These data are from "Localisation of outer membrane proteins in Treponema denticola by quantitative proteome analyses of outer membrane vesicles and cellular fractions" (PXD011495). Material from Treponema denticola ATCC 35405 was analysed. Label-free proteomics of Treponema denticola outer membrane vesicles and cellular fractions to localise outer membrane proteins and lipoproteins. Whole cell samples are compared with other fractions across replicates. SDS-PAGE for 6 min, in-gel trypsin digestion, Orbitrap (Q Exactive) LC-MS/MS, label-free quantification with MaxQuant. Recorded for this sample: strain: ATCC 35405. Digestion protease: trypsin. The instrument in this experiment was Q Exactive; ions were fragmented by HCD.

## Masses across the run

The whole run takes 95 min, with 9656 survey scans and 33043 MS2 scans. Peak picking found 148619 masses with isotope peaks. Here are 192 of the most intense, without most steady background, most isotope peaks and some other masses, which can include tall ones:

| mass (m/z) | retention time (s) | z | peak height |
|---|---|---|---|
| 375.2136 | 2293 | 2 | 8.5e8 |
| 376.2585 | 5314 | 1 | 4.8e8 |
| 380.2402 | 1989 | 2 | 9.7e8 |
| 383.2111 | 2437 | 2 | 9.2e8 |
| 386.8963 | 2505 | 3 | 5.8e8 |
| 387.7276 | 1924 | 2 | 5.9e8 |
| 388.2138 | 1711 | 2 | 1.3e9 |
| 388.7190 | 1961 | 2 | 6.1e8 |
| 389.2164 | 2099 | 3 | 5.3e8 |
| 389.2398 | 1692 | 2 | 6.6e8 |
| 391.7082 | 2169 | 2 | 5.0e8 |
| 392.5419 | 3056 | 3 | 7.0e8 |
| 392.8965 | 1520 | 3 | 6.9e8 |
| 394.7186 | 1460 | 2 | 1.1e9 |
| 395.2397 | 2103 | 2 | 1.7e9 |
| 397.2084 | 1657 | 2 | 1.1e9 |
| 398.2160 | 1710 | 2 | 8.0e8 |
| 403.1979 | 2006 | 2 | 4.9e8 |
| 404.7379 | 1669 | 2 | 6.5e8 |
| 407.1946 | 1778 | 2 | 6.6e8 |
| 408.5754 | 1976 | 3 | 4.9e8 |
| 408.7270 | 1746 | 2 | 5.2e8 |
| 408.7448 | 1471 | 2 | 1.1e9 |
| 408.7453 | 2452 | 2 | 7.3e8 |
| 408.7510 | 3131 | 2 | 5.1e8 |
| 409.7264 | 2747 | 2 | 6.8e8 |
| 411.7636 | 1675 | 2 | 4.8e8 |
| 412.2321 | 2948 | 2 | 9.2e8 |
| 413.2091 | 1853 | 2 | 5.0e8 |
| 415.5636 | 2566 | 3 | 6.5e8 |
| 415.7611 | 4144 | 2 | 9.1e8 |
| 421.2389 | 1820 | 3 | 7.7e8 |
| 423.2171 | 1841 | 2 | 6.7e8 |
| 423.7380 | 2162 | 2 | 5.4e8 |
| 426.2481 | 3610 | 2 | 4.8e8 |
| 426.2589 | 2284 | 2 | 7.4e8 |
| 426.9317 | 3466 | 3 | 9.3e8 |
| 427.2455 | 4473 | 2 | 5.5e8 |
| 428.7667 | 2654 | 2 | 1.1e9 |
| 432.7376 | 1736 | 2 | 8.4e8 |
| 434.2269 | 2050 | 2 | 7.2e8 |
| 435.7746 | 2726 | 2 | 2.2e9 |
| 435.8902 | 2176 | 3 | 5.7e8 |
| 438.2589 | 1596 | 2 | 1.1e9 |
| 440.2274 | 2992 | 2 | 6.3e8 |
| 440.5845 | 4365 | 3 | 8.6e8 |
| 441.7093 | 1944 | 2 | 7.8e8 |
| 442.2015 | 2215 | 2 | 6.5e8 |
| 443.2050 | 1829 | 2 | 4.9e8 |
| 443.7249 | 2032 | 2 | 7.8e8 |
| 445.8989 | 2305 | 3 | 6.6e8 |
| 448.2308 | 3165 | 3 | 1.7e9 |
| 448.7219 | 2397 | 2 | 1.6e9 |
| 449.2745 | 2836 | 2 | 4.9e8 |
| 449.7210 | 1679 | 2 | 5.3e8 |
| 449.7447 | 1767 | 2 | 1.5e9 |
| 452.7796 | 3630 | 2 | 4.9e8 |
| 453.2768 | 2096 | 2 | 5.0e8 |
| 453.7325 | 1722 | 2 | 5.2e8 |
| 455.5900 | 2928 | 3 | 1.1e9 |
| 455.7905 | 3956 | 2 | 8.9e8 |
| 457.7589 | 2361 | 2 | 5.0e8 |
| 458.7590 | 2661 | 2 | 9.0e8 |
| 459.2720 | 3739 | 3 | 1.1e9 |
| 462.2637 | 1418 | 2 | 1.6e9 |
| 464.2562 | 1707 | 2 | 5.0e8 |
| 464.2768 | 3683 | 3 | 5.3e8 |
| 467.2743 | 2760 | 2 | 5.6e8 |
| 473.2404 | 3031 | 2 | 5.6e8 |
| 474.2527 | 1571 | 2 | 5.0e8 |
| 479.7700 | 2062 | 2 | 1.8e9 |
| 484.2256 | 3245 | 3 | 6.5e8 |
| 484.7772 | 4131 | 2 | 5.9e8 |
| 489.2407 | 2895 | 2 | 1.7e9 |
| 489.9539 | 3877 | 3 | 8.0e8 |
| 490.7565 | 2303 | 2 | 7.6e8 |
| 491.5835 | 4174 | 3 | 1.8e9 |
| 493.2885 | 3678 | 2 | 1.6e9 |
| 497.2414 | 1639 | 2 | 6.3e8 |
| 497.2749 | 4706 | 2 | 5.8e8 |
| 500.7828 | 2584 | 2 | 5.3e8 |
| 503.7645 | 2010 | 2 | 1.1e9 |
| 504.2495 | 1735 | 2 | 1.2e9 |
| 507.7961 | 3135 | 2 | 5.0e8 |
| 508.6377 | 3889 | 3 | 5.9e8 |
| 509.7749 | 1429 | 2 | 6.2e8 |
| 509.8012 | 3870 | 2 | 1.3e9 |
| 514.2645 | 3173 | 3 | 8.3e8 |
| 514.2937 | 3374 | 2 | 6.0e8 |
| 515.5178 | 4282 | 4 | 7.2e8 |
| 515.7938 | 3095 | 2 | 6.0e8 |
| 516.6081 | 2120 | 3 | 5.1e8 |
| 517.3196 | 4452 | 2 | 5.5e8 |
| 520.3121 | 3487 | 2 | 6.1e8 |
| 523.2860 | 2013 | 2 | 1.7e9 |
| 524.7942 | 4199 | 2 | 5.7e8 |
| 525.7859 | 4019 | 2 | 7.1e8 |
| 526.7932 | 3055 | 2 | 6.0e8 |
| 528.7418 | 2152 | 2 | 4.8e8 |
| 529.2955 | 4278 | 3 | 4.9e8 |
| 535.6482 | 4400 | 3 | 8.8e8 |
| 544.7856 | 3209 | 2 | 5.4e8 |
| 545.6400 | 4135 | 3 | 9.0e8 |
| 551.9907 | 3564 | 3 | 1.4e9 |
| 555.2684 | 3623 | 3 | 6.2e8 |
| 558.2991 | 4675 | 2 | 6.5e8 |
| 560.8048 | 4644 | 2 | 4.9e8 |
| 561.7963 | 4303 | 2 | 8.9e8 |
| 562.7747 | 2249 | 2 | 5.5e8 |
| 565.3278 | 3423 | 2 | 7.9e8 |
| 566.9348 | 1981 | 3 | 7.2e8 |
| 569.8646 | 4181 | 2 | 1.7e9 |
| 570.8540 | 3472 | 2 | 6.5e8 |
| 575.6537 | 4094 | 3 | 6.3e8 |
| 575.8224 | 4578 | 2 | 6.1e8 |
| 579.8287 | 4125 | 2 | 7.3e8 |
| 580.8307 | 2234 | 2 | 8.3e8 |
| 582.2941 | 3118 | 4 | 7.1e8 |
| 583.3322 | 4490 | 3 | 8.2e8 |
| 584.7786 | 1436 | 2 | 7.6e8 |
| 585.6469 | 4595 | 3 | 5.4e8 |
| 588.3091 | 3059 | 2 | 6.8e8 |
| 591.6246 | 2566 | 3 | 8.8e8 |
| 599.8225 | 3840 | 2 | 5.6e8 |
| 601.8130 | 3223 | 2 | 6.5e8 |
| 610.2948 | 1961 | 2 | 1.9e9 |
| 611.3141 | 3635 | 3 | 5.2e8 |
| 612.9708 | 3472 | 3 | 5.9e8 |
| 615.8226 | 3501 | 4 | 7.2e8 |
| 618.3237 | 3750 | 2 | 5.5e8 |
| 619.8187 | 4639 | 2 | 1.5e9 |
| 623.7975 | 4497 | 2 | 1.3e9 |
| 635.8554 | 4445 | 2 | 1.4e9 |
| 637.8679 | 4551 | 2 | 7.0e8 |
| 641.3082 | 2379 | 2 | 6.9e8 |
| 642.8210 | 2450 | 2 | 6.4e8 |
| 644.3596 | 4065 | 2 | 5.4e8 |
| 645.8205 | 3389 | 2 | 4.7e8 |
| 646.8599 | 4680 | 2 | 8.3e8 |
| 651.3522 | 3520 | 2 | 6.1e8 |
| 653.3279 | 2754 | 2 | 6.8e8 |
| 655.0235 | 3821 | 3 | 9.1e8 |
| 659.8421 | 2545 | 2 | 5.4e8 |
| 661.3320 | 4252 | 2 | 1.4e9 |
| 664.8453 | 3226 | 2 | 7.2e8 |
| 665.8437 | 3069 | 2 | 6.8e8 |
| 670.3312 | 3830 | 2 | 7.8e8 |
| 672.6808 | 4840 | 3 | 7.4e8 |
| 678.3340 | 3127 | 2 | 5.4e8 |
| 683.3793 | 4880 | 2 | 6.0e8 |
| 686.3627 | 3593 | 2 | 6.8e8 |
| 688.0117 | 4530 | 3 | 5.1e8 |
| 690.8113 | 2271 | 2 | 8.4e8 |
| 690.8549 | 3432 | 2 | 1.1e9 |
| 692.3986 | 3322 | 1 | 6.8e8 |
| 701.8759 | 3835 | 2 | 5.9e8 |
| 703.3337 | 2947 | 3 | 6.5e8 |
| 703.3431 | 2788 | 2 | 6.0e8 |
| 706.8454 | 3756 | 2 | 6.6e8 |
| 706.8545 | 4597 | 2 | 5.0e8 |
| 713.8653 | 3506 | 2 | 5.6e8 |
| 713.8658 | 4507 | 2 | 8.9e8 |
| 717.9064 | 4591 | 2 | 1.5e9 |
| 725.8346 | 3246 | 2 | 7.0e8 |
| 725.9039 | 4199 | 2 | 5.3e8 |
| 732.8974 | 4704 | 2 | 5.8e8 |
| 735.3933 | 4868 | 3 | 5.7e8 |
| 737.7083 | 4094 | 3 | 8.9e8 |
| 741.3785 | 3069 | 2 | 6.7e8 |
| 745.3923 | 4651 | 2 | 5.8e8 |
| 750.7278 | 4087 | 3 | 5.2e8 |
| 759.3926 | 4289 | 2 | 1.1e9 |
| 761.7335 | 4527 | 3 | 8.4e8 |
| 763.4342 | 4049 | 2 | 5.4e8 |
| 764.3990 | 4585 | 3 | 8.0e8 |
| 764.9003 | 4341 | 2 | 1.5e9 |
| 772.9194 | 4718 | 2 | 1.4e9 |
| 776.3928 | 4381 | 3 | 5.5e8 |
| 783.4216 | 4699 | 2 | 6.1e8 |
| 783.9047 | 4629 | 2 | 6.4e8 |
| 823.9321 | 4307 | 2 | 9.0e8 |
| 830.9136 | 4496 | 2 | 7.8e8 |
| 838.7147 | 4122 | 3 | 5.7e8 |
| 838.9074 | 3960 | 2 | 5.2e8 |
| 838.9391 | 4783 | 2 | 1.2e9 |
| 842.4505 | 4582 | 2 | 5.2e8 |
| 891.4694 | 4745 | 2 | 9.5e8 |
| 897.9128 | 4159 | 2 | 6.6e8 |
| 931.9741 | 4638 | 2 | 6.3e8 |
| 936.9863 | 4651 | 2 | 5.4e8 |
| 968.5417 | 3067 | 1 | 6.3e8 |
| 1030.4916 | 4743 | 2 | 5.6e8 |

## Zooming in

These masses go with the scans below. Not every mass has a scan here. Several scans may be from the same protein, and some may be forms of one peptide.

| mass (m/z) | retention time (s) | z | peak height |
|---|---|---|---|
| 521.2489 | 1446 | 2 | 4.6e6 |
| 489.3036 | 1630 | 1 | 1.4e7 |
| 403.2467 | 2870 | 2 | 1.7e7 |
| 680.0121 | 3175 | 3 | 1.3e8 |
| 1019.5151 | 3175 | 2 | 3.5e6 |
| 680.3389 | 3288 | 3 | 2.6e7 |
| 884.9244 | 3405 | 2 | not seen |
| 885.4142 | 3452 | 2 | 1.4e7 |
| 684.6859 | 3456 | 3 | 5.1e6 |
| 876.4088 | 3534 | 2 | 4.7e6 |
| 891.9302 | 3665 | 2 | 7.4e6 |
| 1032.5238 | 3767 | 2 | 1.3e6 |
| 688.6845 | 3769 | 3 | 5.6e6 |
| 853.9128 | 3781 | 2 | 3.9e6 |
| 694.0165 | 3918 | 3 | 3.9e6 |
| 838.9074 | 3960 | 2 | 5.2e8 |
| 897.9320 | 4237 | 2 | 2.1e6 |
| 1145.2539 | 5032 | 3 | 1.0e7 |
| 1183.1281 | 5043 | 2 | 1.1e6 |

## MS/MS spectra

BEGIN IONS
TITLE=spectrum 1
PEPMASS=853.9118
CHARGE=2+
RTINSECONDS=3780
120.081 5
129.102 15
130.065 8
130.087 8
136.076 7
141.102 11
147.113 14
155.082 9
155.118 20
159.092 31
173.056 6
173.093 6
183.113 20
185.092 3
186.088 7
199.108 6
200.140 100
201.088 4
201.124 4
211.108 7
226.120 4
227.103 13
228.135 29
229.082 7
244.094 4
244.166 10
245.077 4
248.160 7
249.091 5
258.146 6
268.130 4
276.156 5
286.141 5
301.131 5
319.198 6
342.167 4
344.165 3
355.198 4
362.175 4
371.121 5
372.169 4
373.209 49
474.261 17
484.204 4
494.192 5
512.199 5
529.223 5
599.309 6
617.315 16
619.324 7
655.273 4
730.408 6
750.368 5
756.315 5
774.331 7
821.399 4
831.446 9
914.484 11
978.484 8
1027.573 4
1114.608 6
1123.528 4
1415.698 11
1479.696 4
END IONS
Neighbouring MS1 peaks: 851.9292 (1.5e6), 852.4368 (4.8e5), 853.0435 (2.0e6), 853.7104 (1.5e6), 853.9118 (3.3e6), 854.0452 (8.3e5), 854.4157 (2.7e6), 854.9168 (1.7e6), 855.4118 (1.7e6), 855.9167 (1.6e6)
Peak identities: 129.102 (y1-H2O) | 130.087 (y1-NH3) | 147.113 (y1) | 173.056 (int. GD) | 183.113 (int. SI-H2O) | 199.108 (int. TP) | 200.140 (a2) | 201.124 (int. SI) | 211.108 (b2-NH3) | 227.103 (int. PE) | 228.135 (b2) | 245.077 (int. DE) | 249.091 (int. M(ox)T) | 258.146 (y2-H2O) | 268.130 (b3-NH3) | 276.156 (y2) | 286.141 (int. IGD) | 342.167 (int. E(me)TP) | 344.165 (int. IM(ox)T-H2O) | 355.198 (y3-H2O) | 362.175 (int. IM(ox)T) | 373.209 (y3) | 474.261 (y4) | 512.199 (b5-NH3) | 529.223 (b5) | 599.309 (y5-H2O) | 617.315 (y5) | 831.446 (y7) | 914.484 (y8-CH4SO) | 978.484 (y8) | 1027.573 (y9-CH4SO) | 1114.608 (y10-CH4SO) | 1415.698 (y13-CH4SO) | 1479.696 (y13)
Candidate sequences:
1. NIGDESIM(ox)TIE(me)TPEK (0.90)

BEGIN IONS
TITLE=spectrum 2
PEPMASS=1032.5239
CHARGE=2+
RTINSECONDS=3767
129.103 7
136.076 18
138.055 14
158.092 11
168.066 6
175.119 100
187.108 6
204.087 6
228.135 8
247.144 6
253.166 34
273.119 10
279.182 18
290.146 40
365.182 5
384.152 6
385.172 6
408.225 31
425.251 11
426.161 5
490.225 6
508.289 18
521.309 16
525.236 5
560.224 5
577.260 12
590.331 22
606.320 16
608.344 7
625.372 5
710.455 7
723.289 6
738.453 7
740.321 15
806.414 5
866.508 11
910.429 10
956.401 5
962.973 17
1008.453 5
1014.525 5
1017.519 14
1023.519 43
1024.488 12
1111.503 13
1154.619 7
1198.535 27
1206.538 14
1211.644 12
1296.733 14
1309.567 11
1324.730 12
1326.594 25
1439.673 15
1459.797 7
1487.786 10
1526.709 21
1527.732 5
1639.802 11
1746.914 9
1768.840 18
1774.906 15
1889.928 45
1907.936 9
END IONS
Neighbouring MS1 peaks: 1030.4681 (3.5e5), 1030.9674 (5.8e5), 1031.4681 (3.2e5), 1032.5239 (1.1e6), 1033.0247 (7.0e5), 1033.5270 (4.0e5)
Peak identities: 136.076 (imm. Y) | 158.092 (y1-NH3) | 175.119 (y1) | 273.119 (y2-NH3) | 279.182 (b2-NH3) | 290.146 (y2) | 408.225 (b3-NH3) | 425.251 (b3) | 490.225 (y4) | 521.309 (b4-NH3) | 577.260 (y5) | 606.320 (b11 2+) | 608.344 (b5-NH3) | 625.372 (b5) | 710.455 (a6) | 723.289 (y6-NH3) | 738.453 (b6) | 740.321 (y6) | 866.508 (b7) | 910.429 (y8) | 962.973 (y17 2+) | 1023.519 (precursor-H2O 2+) | 1111.503 (y10) | 1154.619 (b10) | 1198.535 (y11) | 1211.644 (b11) | 1296.733 (a12) | 1309.567 (y12-NH3) | 1324.730 (b12) | 1326.594 (y12) | 1439.673 (y13) | 1459.797 (a13) | 1487.786 (b13) | 1526.709 (y14) | 1639.802 (y15) | 1746.914 (a16) | 1768.840 (y16) | 1774.906 (b16) | 1889.928 (b17)
Candidate sequences:
1. (+26)-IRELSIQSSNGIYSAEDR (0.90)

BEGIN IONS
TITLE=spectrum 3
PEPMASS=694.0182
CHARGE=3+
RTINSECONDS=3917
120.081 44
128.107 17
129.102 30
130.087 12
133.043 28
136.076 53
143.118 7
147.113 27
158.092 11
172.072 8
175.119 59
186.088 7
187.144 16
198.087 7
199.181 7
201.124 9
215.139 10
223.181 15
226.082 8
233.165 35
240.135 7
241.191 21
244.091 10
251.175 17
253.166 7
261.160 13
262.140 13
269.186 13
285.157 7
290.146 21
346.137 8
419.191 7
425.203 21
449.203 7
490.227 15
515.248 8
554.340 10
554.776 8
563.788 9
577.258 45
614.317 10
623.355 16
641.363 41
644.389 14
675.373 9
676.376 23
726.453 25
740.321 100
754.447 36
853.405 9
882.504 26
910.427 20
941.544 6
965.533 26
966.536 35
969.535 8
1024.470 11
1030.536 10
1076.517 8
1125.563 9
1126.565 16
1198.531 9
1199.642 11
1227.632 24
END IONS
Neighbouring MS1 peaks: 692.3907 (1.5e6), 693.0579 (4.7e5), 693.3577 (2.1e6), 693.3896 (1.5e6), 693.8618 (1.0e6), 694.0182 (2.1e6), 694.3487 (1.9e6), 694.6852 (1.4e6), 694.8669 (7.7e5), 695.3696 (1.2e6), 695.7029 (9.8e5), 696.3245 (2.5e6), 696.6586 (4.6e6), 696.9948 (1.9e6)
Relative to scan 2, this peptide measures about 16.00 Da heavier. Shared peaks include scan 2's y1, y2, y4, y5, y6, y8 and y11. Moved by the same mass, divided by the ion's charge: scan 2's b5 to 641.363, b6 to 754.447, b7 to 882.504, b11 to 1227.632, b11 2+ to 614.317.
Peak identities: 128.107 (a1) | 136.076 (imm. Y) | 158.092 (y1-NH3) | 172.072 (int. NG) | 175.119 (y1) | 201.124 (int. LS) | 285.157 (int. NGI) | 290.146 (y2) | 346.137 (int. SSNG) | 419.191 (y3) | 490.227 (y4) | 577.258 (y5) | 614.317 (b11 2+) | 623.355 (b5-H2O) | 641.363 (b5) | 726.453 (a6) | 740.321 (y6) | 754.447 (b6) | 853.405 (y7) | 882.504 (b7) | 910.427 (y8) | 941.544 (a8) | 969.535 (b8) | 1024.470 (y9) | 1198.531 (y11) | 1199.642 (a11) | 1227.632 (b11)
Candidate sequences:
1. (ac)-IRELSIQSSNGIYSAEDR (0.70)

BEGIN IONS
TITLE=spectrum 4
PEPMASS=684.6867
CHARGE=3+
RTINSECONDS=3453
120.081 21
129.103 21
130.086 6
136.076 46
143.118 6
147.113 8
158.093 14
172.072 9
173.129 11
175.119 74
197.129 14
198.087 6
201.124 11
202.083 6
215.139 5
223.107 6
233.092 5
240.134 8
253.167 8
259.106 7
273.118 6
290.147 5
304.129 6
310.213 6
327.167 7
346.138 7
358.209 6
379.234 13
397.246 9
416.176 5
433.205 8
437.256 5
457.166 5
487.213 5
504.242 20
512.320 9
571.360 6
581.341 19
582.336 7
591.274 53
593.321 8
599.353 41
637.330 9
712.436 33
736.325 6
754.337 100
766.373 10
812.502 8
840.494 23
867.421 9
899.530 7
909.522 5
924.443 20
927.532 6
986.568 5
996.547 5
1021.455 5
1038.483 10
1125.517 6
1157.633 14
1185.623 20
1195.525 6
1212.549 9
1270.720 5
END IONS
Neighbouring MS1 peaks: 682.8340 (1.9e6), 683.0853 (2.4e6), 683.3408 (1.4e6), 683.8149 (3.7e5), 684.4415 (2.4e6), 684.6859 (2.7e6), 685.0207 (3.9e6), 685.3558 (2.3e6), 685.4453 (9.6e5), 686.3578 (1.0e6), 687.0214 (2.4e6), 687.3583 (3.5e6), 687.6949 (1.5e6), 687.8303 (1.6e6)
Peak identities: 136.076 (imm. Y) | 158.093 (y1-NH3) | 172.072 (int. NG) | 173.129 (int. LS-CO) | 175.119 (y1) | 201.124 (int. LS) | 202.083 (int. SN) | 253.167 (b2-NH3) | 259.106 (int. SNG) | 273.118 (y2-NH3) | 290.147 (y2) | 346.138 (int. SSNG) | 416.176 (y3-NH3) | 433.205 (y3) | 487.213 (y4-NH3) | 504.242 (y4) | 512.320 (b4) | 571.360 (a5) | 581.341 (b5-H2O) | 591.274 (y5) | 593.321 (b11 2+) | 599.353 (b5) | 712.436 (b6) | 736.325 (y6-H2O) | 754.337 (y6) | 812.502 (a7) | 840.494 (b7) | 867.421 (y7) | 899.530 (a8) | 909.522 (b8-H2O) | 924.443 (y8) | 927.532 (b8) | 996.547 (b9-H2O) | 1021.455 (y9-NH3) | 1038.483 (y9) | 1125.517 (y10) | 1157.633 (a11) | 1185.623 (b11) | 1195.525 (y11-NH3) | 1212.549 (y11)
Candidate sequences:
1. IRELSIQSSNGIYSAE(me)DR (0.90)

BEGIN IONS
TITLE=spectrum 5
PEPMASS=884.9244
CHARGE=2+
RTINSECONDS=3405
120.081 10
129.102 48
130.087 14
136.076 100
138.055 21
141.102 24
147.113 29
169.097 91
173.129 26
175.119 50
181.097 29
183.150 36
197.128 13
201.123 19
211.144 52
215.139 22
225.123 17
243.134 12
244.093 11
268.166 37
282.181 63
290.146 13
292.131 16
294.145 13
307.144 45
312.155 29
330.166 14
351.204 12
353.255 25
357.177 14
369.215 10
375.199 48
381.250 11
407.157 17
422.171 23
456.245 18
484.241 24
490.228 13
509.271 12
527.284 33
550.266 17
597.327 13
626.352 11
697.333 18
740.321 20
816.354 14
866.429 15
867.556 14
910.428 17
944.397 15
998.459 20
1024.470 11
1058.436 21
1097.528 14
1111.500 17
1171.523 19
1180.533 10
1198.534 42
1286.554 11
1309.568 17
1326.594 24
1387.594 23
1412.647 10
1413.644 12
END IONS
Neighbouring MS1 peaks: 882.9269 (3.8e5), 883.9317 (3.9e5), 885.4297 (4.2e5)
Compared with scan 2, the neutral mass is about 295.20 Da lighter. Recurring here: that scan's y1, y2, y4, y6, y8, y10, y11 and y12. Moved by the same mass: scan 2's b5 to 330.166 (b3 here).
Peak identities: 136.076 (imm. Y) | 175.119 (y1) | 215.139 (a2) | 225.123 (b2-H2O) | 243.134 (b2) | 290.146 (y2) | 312.155 (b3-H2O) | 330.166 (b3) | 490.228 (y4) | 740.321 (y6) | 910.428 (y8) | 1024.470 (y9) | 1111.500 (y10) | 1180.533 (y11-H2O) | 1198.534 (y11) | 1309.568 (y12-NH3) | 1326.594 (y12)
Candidate sequences:
1. ELSIQSSNGIYSAEDR (0.99)
Likely also present: LPAVTDINSC(cam)FKDC(cam)K [z=2] - 147.113 (y1) | 211.144 (b2) | 282.181 (b3) | 307.144 (y2) | 381.250 (b4) | 422.171 (y3) | 550.266 (y4) | 597.327 (b6) | 697.333 (y5) | 944.397 (y7) | 1058.436 (y8) | 1171.523 (y9) | 1286.554 (y10) | 1387.594 (y11)

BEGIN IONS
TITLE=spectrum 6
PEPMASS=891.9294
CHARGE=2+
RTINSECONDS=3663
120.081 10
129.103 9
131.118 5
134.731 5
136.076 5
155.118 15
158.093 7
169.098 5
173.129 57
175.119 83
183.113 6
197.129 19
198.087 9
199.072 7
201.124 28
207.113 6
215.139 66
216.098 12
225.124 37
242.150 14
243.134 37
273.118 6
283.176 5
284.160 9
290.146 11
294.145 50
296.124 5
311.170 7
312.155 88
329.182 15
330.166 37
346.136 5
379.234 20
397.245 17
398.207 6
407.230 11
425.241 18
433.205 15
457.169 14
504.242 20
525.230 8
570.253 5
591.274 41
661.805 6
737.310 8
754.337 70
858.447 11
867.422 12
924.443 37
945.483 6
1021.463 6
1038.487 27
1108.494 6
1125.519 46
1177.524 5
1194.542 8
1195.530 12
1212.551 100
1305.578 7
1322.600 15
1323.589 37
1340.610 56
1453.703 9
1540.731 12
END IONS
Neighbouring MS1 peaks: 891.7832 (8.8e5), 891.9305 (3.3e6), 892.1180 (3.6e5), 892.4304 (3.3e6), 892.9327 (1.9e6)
Compared with scan 5, the neutral mass is about 14.01 Da heavier. The peaks in common include scan 5's b2, b3, y1 and y2. Shifted by that mass: that scan's y4 to 504.242, y6 to 754.337, y8 to 924.443, y9 to 1038.487, y10 to 1125.519.
Peak identities: 136.076 (imm. Y) | 158.093 (y1-NH3) | 173.129 (int. LS-CO) | 175.119 (y1) | 183.113 (int. LS-H2O) | 198.087 (int. QS-H2O) | 201.124 (int. LS) | 215.139 (a2) | 216.098 (int. QS) | 225.124 (b2-H2O) | 242.150 (int. IQ) | 243.134 (b2) | 273.118 (y2-NH3) | 290.146 (y2) | 311.170 (int. SIQ-H2O) | 312.155 (b3-H2O) | 329.182 (int. SIQ) | 330.166 (b3) | 346.136 (int. SSNG) | 425.241 (b4-H2O) | 433.205 (y3) | 504.242 (y4) | 591.274 (y5) | 661.805 (y12-H2O 2+) | 737.310 (y6-NH3) | 754.337 (y6) | 867.422 (y7) | 924.443 (y8) | 1021.463 (y9-NH3) | 1038.487 (y9) | 1108.494 (y10-NH3) | 1125.519 (y10) | 1194.542 (y11-H2O) | 1195.530 (y11-NH3) | 1212.551 (y11) | 1322.600 (y12-H2O) | 1323.589 (y12-NH3) | 1340.610 (y12) | 1453.703 (y13) | 1540.731 (y14)
Candidate sequences:
1. ELSIQSSNGIYSAE(me)DR (0.90)

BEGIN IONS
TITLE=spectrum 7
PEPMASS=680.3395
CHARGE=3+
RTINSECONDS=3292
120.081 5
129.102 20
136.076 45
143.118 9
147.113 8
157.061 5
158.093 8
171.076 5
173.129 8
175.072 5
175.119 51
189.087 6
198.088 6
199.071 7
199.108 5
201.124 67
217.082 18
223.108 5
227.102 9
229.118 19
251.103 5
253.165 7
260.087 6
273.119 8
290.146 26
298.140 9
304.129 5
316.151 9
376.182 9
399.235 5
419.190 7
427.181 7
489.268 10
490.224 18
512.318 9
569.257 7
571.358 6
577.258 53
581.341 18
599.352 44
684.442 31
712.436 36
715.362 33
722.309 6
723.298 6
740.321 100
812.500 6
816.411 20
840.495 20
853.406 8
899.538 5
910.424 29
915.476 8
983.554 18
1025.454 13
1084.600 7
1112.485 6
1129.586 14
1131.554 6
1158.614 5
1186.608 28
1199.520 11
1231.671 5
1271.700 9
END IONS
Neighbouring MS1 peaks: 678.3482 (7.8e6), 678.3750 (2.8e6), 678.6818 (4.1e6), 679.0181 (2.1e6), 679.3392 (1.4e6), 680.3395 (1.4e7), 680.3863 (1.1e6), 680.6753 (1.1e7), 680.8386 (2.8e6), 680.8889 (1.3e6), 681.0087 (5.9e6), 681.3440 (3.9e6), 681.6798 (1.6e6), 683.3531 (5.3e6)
Against scan 4, this peptide measures about 13.04 Da lighter. Recurring here: that scan's b4, b5, b6, b7, y1 and y2. Moved by the same mass: scan 4's y9 to 1025.454, y10 to 1112.485, y11 to 1199.520.
Peak identities: 136.076 (imm. Y) | 157.061 (int. SS-H2O) | 158.093 (y1-NH3) | 173.129 (int. LS-CO) | 175.072 (int. SS) | 175.119 (y1) | 201.124 (int. LS) | 223.108 (int. YS-CO) | 251.103 (int. YS) | 253.165 (b2-NH3) | 260.087 (int. SN(deam)G) | 273.119 (y2-NH3) | 290.146 (y2) | 399.235 (b3) | 419.190 (y3) | 490.224 (y4) | 512.318 (b4) | 571.358 (a5) | 577.258 (y5) | 581.341 (b5-H2O) | 599.352 (b5) | 684.442 (a6) | 712.436 (b6) | 722.309 (y6-H2O) | 723.298 (y6-NH3) | 740.321 (y6) | 812.500 (a7) | 840.495 (b7) | 853.406 (y7) | 910.424 (y8) | 1025.454 (y9) | 1112.485 (y10) | 1129.586 (b10) | 1158.614 (a11) | 1186.608 (b11) | 1199.520 (y11)
Candidate sequences:
1. IRELSIQSSN(deam)GIYSAEDR (0.99)

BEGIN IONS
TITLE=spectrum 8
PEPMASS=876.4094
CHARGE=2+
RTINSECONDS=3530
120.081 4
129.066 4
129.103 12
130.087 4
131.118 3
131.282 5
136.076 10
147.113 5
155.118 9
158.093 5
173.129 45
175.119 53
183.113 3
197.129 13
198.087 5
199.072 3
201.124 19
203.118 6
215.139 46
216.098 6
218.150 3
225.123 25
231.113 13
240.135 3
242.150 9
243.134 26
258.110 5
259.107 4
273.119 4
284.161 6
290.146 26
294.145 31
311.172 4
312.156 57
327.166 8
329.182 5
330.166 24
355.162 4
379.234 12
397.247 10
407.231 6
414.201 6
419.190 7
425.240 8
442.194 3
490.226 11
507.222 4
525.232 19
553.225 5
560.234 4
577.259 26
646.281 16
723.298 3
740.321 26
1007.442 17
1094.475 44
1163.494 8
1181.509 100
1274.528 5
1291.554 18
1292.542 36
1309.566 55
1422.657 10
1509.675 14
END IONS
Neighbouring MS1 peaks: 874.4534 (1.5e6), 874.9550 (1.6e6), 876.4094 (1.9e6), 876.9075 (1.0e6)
Relative to scan 5, this peptide measures about 17.03 Da lighter. Shared peaks include that scan's b2, b3, y1, y2, y4 and y6. Moved by the same mass: scan 5's y9 to 1007.442, y10 to 1094.475, y11 to 1181.509, y12 to 1309.566.
Peak identities: 136.076 (imm. Y) | 158.093 (y1-NH3) | 173.129 (int. LS-CO) | 175.119 (y1) | 183.113 (int. LS-H2O) | 198.087 (int. QS-H2O) | 201.124 (int. LS) | 215.139 (a2) | 216.098 (int. QS) | 225.123 (b2-H2O) | 242.150 (int. IQ) | 243.134 (b2) | 273.119 (y2-NH3) | 290.146 (y2) | 311.172 (int. SIQ-H2O) | 312.156 (b3-H2O) | 329.182 (int. SIQ) | 330.166 (b3) | 355.162 (int. SN(-nh3)GI) | 419.190 (y3) | 425.240 (b4-H2O) | 490.226 (y4) | 560.234 (y5-NH3) | 577.259 (y5) | 646.281 (y12-H2O 2+) | 723.298 (y6-NH3) | 740.321 (y6) | 1007.442 (y9) | 1094.475 (y10) | 1163.494 (y11-H2O) | 1181.509 (y11) | 1291.554 (y12-H2O) | 1292.542 (y12-NH3) | 1309.566 (y12) | 1422.657 (y13) | 1509.675 (y14)
Candidate sequences:
1. ELSIQSSN(-nh3)GIYSAEDR (0.70)

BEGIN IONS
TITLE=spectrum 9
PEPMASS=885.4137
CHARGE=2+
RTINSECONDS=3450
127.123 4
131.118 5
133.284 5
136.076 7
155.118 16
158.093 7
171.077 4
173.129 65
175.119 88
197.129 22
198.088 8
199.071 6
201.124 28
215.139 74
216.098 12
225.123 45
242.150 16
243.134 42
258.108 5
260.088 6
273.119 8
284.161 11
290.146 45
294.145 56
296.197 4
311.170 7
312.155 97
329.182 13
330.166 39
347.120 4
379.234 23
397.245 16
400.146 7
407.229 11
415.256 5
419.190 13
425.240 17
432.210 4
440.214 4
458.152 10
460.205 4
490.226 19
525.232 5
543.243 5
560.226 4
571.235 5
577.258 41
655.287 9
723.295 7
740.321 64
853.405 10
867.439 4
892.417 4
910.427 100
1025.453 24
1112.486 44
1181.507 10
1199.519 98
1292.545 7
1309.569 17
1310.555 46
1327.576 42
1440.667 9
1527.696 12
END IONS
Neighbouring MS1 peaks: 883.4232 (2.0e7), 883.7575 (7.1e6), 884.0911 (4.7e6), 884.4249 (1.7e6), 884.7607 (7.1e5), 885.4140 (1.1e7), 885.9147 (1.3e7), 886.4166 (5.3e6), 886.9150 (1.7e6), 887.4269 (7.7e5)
Against scan 5, the neutral mass is about 0.98 Da heavier. Shared peaks include scan 5's b2, b3, y1, y2, y4, y6 and y8. Shifted by that mass: that scan's y9 to 1025.453, y10 to 1112.486, y11 to 1199.519, y12 to 1327.576.
Peak identities: 136.076 (imm. Y) | 158.093 (y1-NH3) | 173.129 (int. LS-CO) | 175.119 (y1) | 198.088 (int. QS-H2O) | 201.124 (int. LS) | 215.139 (a2) | 216.098 (int. QS) | 225.123 (b2-H2O) | 242.150 (int. IQ) | 243.134 (b2) | 260.088 (int. SN(deam)G) | 273.119 (y2-NH3) | 290.146 (y2) | 311.170 (int. SIQ-H2O) | 312.155 (b3-H2O) | 329.182 (int. SIQ) | 330.166 (b3) | 347.120 (int. SSN(deam)G) | 419.190 (y3) | 425.240 (b4-H2O) | 490.226 (y4) | 560.226 (y5-NH3) | 577.258 (y5) | 655.287 (y12-H2O 2+) | 723.295 (y6-NH3) | 740.321 (y6) | 853.405 (y7) | 892.417 (y8-H2O) | 910.427 (y8) | 1025.453 (y9) | 1112.486 (y10) | 1181.507 (y11-H2O) | 1199.519 (y11) | 1309.569 (y12-H2O) | 1310.555 (y12-NH3) | 1327.576 (y12) | 1440.667 (y13) | 1527.696 (y14)
Candidate sequences:
1. ELSIQSSN(deam)GIYSAEDR (0.99)

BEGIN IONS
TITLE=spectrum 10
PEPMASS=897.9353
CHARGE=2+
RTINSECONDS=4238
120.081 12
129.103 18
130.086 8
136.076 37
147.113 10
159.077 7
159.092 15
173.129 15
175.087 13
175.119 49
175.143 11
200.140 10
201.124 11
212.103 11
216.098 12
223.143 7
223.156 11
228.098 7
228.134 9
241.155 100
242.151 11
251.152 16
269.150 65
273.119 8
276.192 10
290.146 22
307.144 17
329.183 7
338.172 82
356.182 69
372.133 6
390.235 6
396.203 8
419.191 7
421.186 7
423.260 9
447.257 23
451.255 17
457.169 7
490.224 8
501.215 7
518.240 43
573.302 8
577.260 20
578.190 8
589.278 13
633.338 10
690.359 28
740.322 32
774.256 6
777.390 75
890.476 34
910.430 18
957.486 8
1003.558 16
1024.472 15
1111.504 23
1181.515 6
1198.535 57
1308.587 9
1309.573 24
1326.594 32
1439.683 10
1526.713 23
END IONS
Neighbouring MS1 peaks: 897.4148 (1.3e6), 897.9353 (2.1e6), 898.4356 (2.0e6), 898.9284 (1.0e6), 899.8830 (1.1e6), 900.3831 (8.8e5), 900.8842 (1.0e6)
Against scan 5, this peptide measures about 26.02 Da heavier. Recurring here: scan 5's y2, y4, y6, y8, y9, y10, y11 and y12. Shifted by that mass: that scan's b2 to 269.150, b3 to 356.182.
Peak identities: 136.076 (imm. Y) | 159.077 (int. SA) | 173.129 (int. LS-CO) | 175.119 (y1) | 201.124 (int. LS) | 216.098 (int. QS) | 241.155 (a2) | 242.151 (int. IQ) | 269.150 (b2) | 273.119 (y2-NH3) | 290.146 (y2) | 329.183 (int. SIQ) | 338.172 (b3-H2O) | 356.182 (b3) | 419.191 (y3) | 451.255 (b4-H2O) | 490.224 (y4) | 577.260 (y5) | 740.322 (y6) | 910.430 (y8) | 1024.472 (y9) | 1111.504 (y10) | 1181.515 (y11-NH3) | 1198.535 (y11) | 1308.587 (y12-H2O) | 1309.573 (y12-NH3) | 1326.594 (y12) | 1439.683 (y13) | 1526.713 (y14)
Candidate sequences:
1. (+26)-ELSIQSSNGIYSAEDR (0.90)

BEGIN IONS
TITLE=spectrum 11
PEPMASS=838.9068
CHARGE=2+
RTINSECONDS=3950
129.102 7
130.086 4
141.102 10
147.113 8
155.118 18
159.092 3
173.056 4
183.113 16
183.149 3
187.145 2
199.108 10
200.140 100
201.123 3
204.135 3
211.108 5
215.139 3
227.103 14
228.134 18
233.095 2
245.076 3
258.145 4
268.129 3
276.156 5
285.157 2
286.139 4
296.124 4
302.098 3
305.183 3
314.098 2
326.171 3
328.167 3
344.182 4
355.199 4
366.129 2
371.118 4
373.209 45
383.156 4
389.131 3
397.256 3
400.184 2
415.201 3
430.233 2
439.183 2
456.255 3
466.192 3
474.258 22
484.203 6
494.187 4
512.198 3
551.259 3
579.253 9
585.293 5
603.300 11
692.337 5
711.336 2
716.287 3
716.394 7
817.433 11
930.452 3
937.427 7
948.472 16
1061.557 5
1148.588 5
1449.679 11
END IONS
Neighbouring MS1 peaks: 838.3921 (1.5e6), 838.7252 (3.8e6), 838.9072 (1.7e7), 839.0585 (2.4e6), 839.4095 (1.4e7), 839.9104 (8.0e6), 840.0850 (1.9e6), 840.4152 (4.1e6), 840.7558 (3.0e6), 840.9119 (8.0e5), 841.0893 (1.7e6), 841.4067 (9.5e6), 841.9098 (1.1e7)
Relative to scan 1, the neutral mass is about 30.01 Da lighter. The peaks in common include scan 1's b2, y1, y2, y3 and y4. Moved by the same mass: scan 1's y8 to 948.472, y13 to 1449.679.
Peak identities: 129.102 (y1-H2O) | 130.086 (y1-NH3) | 147.113 (y1) | 173.056 (int. GD) | 183.113 (int. SI-H2O) | 187.145 (int. TI-CO) | 199.108 (int. TP) | 200.140 (a2) | 201.123 (int. SI) | 211.108 (b2-NH3) | 215.139 (int. TI) | 227.103 (int. PE) | 228.134 (b2) | 233.095 (int. MT) | 245.076 (int. DE) | 258.145 (y2-H2O) | 268.129 (b3-NH3) | 276.156 (y2) | 285.157 (b3) | 286.139 (int. IGD) | 302.098 (int. GDE) | 326.171 (int. TIE-H2O) | 344.182 (int. TIE) | 355.199 (y3-H2O) | 373.209 (y3) | 383.156 (b4-NH3) | 389.131 (int. GDES) | 400.184 (b4) | 474.258 (y4) | 512.198 (b5-NH3) | 585.293 (y5-H2O) | 603.300 (y5) | 711.336 (b7-H2O) | 817.433 (y7) | 948.472 (y8) | 1061.557 (y9) | 1148.588 (y10) | 1449.679 (y13)
Candidate sequences:
1. NIGDESIMTIETPEK (0.99)

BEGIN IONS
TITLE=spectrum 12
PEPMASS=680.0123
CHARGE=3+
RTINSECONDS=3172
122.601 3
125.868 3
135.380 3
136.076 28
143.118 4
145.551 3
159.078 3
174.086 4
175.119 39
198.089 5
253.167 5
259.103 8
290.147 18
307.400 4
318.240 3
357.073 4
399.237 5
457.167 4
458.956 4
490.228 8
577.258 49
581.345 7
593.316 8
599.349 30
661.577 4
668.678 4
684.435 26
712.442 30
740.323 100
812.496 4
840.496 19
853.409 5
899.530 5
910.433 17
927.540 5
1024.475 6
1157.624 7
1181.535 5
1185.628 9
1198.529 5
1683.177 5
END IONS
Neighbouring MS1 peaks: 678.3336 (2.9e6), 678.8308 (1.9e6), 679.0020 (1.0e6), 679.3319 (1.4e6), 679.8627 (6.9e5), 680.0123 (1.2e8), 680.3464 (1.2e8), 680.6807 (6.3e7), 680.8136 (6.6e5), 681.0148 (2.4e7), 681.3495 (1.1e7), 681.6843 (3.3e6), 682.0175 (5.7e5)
Against scan 7, this peptide measures about 0.98 Da lighter. The peaks in common include scan 7's b7, y1, y2, y4, y5, y6, y7 and y8. Moved by the same mass: that scan's b11 to 1185.628, y9 to 1024.475, y11 to 1198.529.
Peak identities: 136.076 (imm. Y) | 159.078 (int. SA) | 175.119 (y1) | 253.167 (b2-NH3) | 259.103 (int. SNG) | 290.147 (y2) | 399.237 (b3) | 490.228 (y4) | 577.258 (y5) | 581.345 (b5-H2O) | 593.316 (b11 2+) | 599.349 (b5) | 712.442 (b6) | 740.323 (y6) | 812.496 (a7) | 840.496 (b7) | 853.409 (y7) | 899.530 (a8) | 910.433 (y8) | 927.540 (b8) | 1024.475 (y9) | 1157.624 (a11) | 1185.628 (b11) | 1198.529 (y11)
Candidate sequences:
1. IRELSIQSSNGIYSAEDR (0.99)

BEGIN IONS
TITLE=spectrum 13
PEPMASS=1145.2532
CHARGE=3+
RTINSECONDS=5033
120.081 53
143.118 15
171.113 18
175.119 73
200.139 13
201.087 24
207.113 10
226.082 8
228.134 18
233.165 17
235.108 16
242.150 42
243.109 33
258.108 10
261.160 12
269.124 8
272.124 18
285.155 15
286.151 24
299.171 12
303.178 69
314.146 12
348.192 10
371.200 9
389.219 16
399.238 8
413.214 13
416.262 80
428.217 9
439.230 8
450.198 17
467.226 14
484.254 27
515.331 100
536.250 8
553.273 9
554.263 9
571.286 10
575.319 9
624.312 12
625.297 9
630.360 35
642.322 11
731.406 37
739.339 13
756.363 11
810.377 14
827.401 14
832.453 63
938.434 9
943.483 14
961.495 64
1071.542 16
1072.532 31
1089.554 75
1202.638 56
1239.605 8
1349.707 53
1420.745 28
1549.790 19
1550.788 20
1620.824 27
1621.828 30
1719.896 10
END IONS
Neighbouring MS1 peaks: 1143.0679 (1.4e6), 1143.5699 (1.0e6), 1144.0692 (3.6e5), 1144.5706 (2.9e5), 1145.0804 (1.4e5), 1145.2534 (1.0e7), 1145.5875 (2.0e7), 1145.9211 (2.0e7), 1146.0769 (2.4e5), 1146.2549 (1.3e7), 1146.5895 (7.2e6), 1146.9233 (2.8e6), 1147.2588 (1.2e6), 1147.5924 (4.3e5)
Peak identities: 120.081 (imm. F) | 143.118 (a2) | 171.113 (b2) | 175.119 (y1) | 200.139 (int. LN-CO) | 201.087 (int. AE) | 207.113 (int. SF-CO) | 228.134 (int. LN) | 233.165 (int. FI-CO) | 235.108 (int. SF) | 242.150 (int. IQ) | 243.109 (int. NQ) | 258.108 (int. QE) | 261.160 (int. FI) | 272.124 (int. AEA) | 285.155 (b3) | 286.151 (y2-NH3) | 299.171 (int. QVA) | 303.178 (y2) | 314.146 (int. NQA) | 348.192 (int. ISF) | 389.219 (int. FIQ) | 399.238 (y3-NH3) | 413.214 (b4) | 416.262 (y3) | 428.217 (int. QVAE) | 467.226 (b5-NH3) | 484.254 (b5) | 515.331 (y4) | 553.273 (b6-H2O) | 554.263 (b6-NH3) | 571.286 (b6) | 624.312 (b7-H2O) | 625.297 (b7-NH3) | 630.360 (y5) | 642.322 (b7) | 731.406 (y6) | 739.339 (b8-NH3) | 756.363 (b8) | 810.377 (b9-NH3) | 827.401 (b9) | 832.453 (y7) | 938.434 (b10-NH3) | 943.483 (y8-H2O) | 961.495 (y8) | 1071.542 (y9-H2O) | 1072.532 (y9-NH3) | 1089.554 (y9) | 1202.638 (y10) | 1239.605 (b13) | 1349.707 (y11) | 1420.745 (y12) | 1549.790 (y13) | 1550.788 (y13 isotope) | 1620.824 (y14) | 1621.828 (y14 isotope) | 1719.896 (y15)
Candidate sequences:
1. GLNQASANAQNGISFIQVAEAFLQETTDVIQR (0.99)

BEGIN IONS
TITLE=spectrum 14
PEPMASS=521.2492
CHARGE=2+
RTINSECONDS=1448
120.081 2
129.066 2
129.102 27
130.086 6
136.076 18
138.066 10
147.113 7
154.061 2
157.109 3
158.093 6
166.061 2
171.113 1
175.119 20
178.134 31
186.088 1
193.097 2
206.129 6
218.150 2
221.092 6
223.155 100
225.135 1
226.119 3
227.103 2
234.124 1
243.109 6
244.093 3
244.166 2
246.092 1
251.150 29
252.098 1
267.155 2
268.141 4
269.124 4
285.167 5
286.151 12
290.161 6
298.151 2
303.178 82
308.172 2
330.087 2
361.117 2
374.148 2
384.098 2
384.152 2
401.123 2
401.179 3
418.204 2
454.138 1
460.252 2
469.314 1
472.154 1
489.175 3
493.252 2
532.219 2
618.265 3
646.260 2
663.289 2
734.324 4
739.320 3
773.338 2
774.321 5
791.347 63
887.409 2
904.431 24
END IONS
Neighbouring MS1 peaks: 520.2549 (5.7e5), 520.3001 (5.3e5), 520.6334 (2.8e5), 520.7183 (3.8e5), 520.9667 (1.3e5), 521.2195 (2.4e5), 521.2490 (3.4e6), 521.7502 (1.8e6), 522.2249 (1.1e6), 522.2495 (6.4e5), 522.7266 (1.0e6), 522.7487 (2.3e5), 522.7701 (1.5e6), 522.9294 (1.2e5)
Peak identities: 129.066 (int. GA) | 157.109 (y1-H2O) | 158.093 (y1-NH3) | 171.113 (int. IG) | 175.119 (y1) | 186.088 (int. AN) | 223.155 (a2) | 243.109 (int. GAN) | 244.093 (int. DQ) | 246.092 (int. NM) | 251.150 (b2) | 285.167 (y2-H2O) | 286.151 (y2-NH3) | 290.161 (b3-H2O) | 303.178 (y2) | 308.172 (b3) | 361.117 (int. NMD) | 374.148 (int. GANM) | 401.179 (y3-NH3) | 418.204 (y3) | 489.175 (int. NMDQ) | 493.252 (b5) | 532.219 (y4-NH3) | 646.260 (y5-NH3) | 663.289 (y5) | 734.324 (y6) | 739.320 (b7) | 773.338 (y7-H2O) | 774.321 (y7-NH3) | 791.347 (y7) | 887.409 (y8-NH3) | 904.431 (y8)
Candidate sequences:
1. HIGANMDQR (0.99)

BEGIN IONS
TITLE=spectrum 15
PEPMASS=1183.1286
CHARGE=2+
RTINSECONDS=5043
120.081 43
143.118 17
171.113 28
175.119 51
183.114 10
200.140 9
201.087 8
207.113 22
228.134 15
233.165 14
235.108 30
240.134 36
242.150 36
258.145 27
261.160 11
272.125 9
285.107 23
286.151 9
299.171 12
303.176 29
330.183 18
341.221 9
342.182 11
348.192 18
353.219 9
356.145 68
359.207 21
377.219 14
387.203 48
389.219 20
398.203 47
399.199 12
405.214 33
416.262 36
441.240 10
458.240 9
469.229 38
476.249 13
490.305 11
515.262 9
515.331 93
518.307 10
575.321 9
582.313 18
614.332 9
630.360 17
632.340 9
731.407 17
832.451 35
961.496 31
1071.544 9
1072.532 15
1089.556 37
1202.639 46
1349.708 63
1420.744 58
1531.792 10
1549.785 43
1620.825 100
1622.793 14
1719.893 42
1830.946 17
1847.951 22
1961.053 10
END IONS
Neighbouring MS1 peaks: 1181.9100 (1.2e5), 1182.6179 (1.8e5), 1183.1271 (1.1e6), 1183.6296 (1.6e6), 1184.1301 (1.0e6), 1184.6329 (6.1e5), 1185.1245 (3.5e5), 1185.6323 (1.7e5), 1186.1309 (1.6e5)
Relative to scan 13, this peptide measures about 1068.50 Da lighter. Recurring here: that scan's y8, y9, y10, y11, y12, y13, y14 and y15.
Peak identities: 120.081 (imm. F) | 143.118 (a2) | 171.113 (b2) | 175.119 (y1) | 200.140 (int. QV-CO) | 201.087 (int. AE) | 207.113 (int. SF-CO) | 228.134 (int. QV) | 233.165 (int. FI-CO) | 235.108 (int. SF) | 240.134 (b3-H2O) | 242.150 (int. IQ) | 258.145 (b3) | 261.160 (int. FI) | 272.125 (int. AEA) | 286.151 (y2-NH3) | 299.171 (int. QVA) | 303.176 (y2) | 330.183 (int. ISF-H2O) | 341.221 (int. IQV) | 348.192 (int. ISF) | 377.219 (a4) | 387.203 (b4-H2O) | 389.219 (int. FIQ) | 405.214 (b4) | 416.262 (y3) | 476.249 (int. SFIQ) | 515.331 (y4) | 630.360 (y5) | 731.407 (y6) | 832.451 (y7) | 961.496 (y8) | 1071.544 (y9-H2O) | 1072.532 (y9-NH3) | 1089.556 (y9) | 1202.639 (y10) | 1349.708 (y11) | 1420.744 (y12) | 1549.785 (y13) | 1620.825 (y14) | 1719.893 (y15) | 1847.951 (y16) | 1961.053 (y17)
Candidate sequences:
1. GISFIQVAEAFLQETTDVIQR (0.99)

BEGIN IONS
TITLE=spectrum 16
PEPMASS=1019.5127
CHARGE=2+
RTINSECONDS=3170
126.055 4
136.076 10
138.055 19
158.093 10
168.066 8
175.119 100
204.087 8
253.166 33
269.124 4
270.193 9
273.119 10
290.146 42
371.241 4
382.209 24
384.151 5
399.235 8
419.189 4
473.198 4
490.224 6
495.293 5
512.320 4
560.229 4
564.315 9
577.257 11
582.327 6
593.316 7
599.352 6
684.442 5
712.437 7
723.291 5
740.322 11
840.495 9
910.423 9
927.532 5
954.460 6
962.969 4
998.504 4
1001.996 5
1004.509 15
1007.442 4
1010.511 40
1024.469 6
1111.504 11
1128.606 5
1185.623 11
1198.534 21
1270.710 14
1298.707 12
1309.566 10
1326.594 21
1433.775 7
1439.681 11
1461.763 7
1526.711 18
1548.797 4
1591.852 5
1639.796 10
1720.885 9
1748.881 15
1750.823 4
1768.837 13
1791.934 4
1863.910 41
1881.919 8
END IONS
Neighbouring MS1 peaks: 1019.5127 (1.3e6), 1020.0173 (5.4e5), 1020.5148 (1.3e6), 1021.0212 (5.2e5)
The same neutral mass as scan 12, in a different charge state and at about the same time. Recurring here: that scan's y1, y2, y4, y5, y6, y8, y9 and y11.
Peak identities: 136.076 (imm. Y) | 158.093 (y1-NH3) | 175.119 (y1) | 253.166 (b2-NH3) | 270.193 (b2) | 273.119 (y2-NH3) | 290.146 (y2) | 371.241 (a3) | 382.209 (b3-NH3) | 399.235 (b3) | 419.189 (y3) | 473.198 (y4-NH3) | 490.224 (y4) | 495.293 (b4-NH3) | 512.320 (b4) | 560.229 (y5-NH3) | 577.257 (y5) | 582.327 (b5-NH3) | 593.316 (b11 2+) | 599.352 (b5) | 684.442 (a6) | 712.437 (b6) | 723.291 (y6-NH3) | 740.322 (y6) | 840.495 (b7) | 910.423 (y8) | 927.532 (b8) | 954.460 (y17-NH3 2+) | 962.969 (y17 2+) | 1007.442 (y9-NH3) | 1010.511 (precursor-H2O 2+) | 1024.469 (y9) | 1111.504 (y10) | 1128.606 (b10) | 1185.623 (b11) | 1198.534 (y11) | 1270.710 (a12) | 1298.707 (b12) | 1309.566 (y12-NH3) | 1326.594 (y12) | 1433.775 (a13) | 1439.681 (y13) | 1461.763 (b13) | 1526.711 (y14) | 1548.797 (b14) | 1639.796 (y15) | 1720.885 (a16) | 1748.881 (b16) | 1750.823 (y16-H2O) | 1768.837 (y16) | 1863.910 (b17)
Candidate sequences:
1. IRELSIQSSNGIYSAEDR (0.99)

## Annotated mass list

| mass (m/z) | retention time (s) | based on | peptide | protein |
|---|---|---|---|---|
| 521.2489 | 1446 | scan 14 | HIGANMDQR | Flagellin (Q73NZ6) |
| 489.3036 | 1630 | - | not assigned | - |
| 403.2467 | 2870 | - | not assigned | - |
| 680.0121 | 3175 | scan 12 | IRELSIQSSNGIYSAEDR | Flagellin (Q73NZ6) |
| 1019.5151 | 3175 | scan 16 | IRELSIQSSNGIYSAEDR | Flagellin (Q73NZ6) |
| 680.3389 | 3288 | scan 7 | IRELSIQSSN(deam)GIYSAEDR | Flagellin (Q73NZ6) |
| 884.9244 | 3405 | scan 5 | ELSIQSSNGIYSAEDR | Flagellin (Q73NZ6) |
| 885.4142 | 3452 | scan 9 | ELSIQSSN(deam)GIYSAEDR | Flagellin (Q73NZ6) |
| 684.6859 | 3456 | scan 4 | IRELSIQSSNGIYSAE(me)DR | Flagellin (Q73NZ6) |
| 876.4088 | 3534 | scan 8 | ELSIQSSN(-nh3)GIYSAEDR (uncertain) | Flagellin (Q73NZ6), if the peptide is right |
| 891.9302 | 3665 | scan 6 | ELSIQSSNGIYSAE(me)DR | Flagellin (Q73NZ6) |
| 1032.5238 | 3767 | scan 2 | (+26)-IRELSIQSSNGIYSAEDR | Flagellin (Q73NZ6) |
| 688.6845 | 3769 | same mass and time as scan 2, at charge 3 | (+26)-IRELSIQSSNGIYSAEDR | Flagellin (Q73NZ6) |
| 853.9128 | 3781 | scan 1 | NIGDESIM(ox)TIE(me)TPEK | Flagellin (Q73NZ6) |
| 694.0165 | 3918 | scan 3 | (ac)-IRELSIQSSNGIYSAEDR (uncertain) | Flagellin (Q73NZ6), if the peptide is right |
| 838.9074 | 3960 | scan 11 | NIGDESIMTIETPEK | Flagellin (Q73NZ6) |
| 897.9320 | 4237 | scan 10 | (+26)-ELSIQSSNGIYSAEDR | Flagellin (Q73NZ6) |
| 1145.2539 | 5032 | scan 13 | GLNQASANAQNGISFIQVAEAFLQETTDVIQR | Flagellin (Q73NZ6) |
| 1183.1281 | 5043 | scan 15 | GISFIQVAEAFLQETTDVIQR | Flagellin (Q73NZ6) |

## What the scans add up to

- Scans 1, 2, 4, 5, 6, 7, 9, 10, 11, 12, 13, 14, 15 and 16: 6 peptides of Flagellin (TDE_1004, Q73NZ6). These scans cover residues 58-107, 156-164 and 181-195 of its 286 residues. Scans 3 and 8 may belong here too.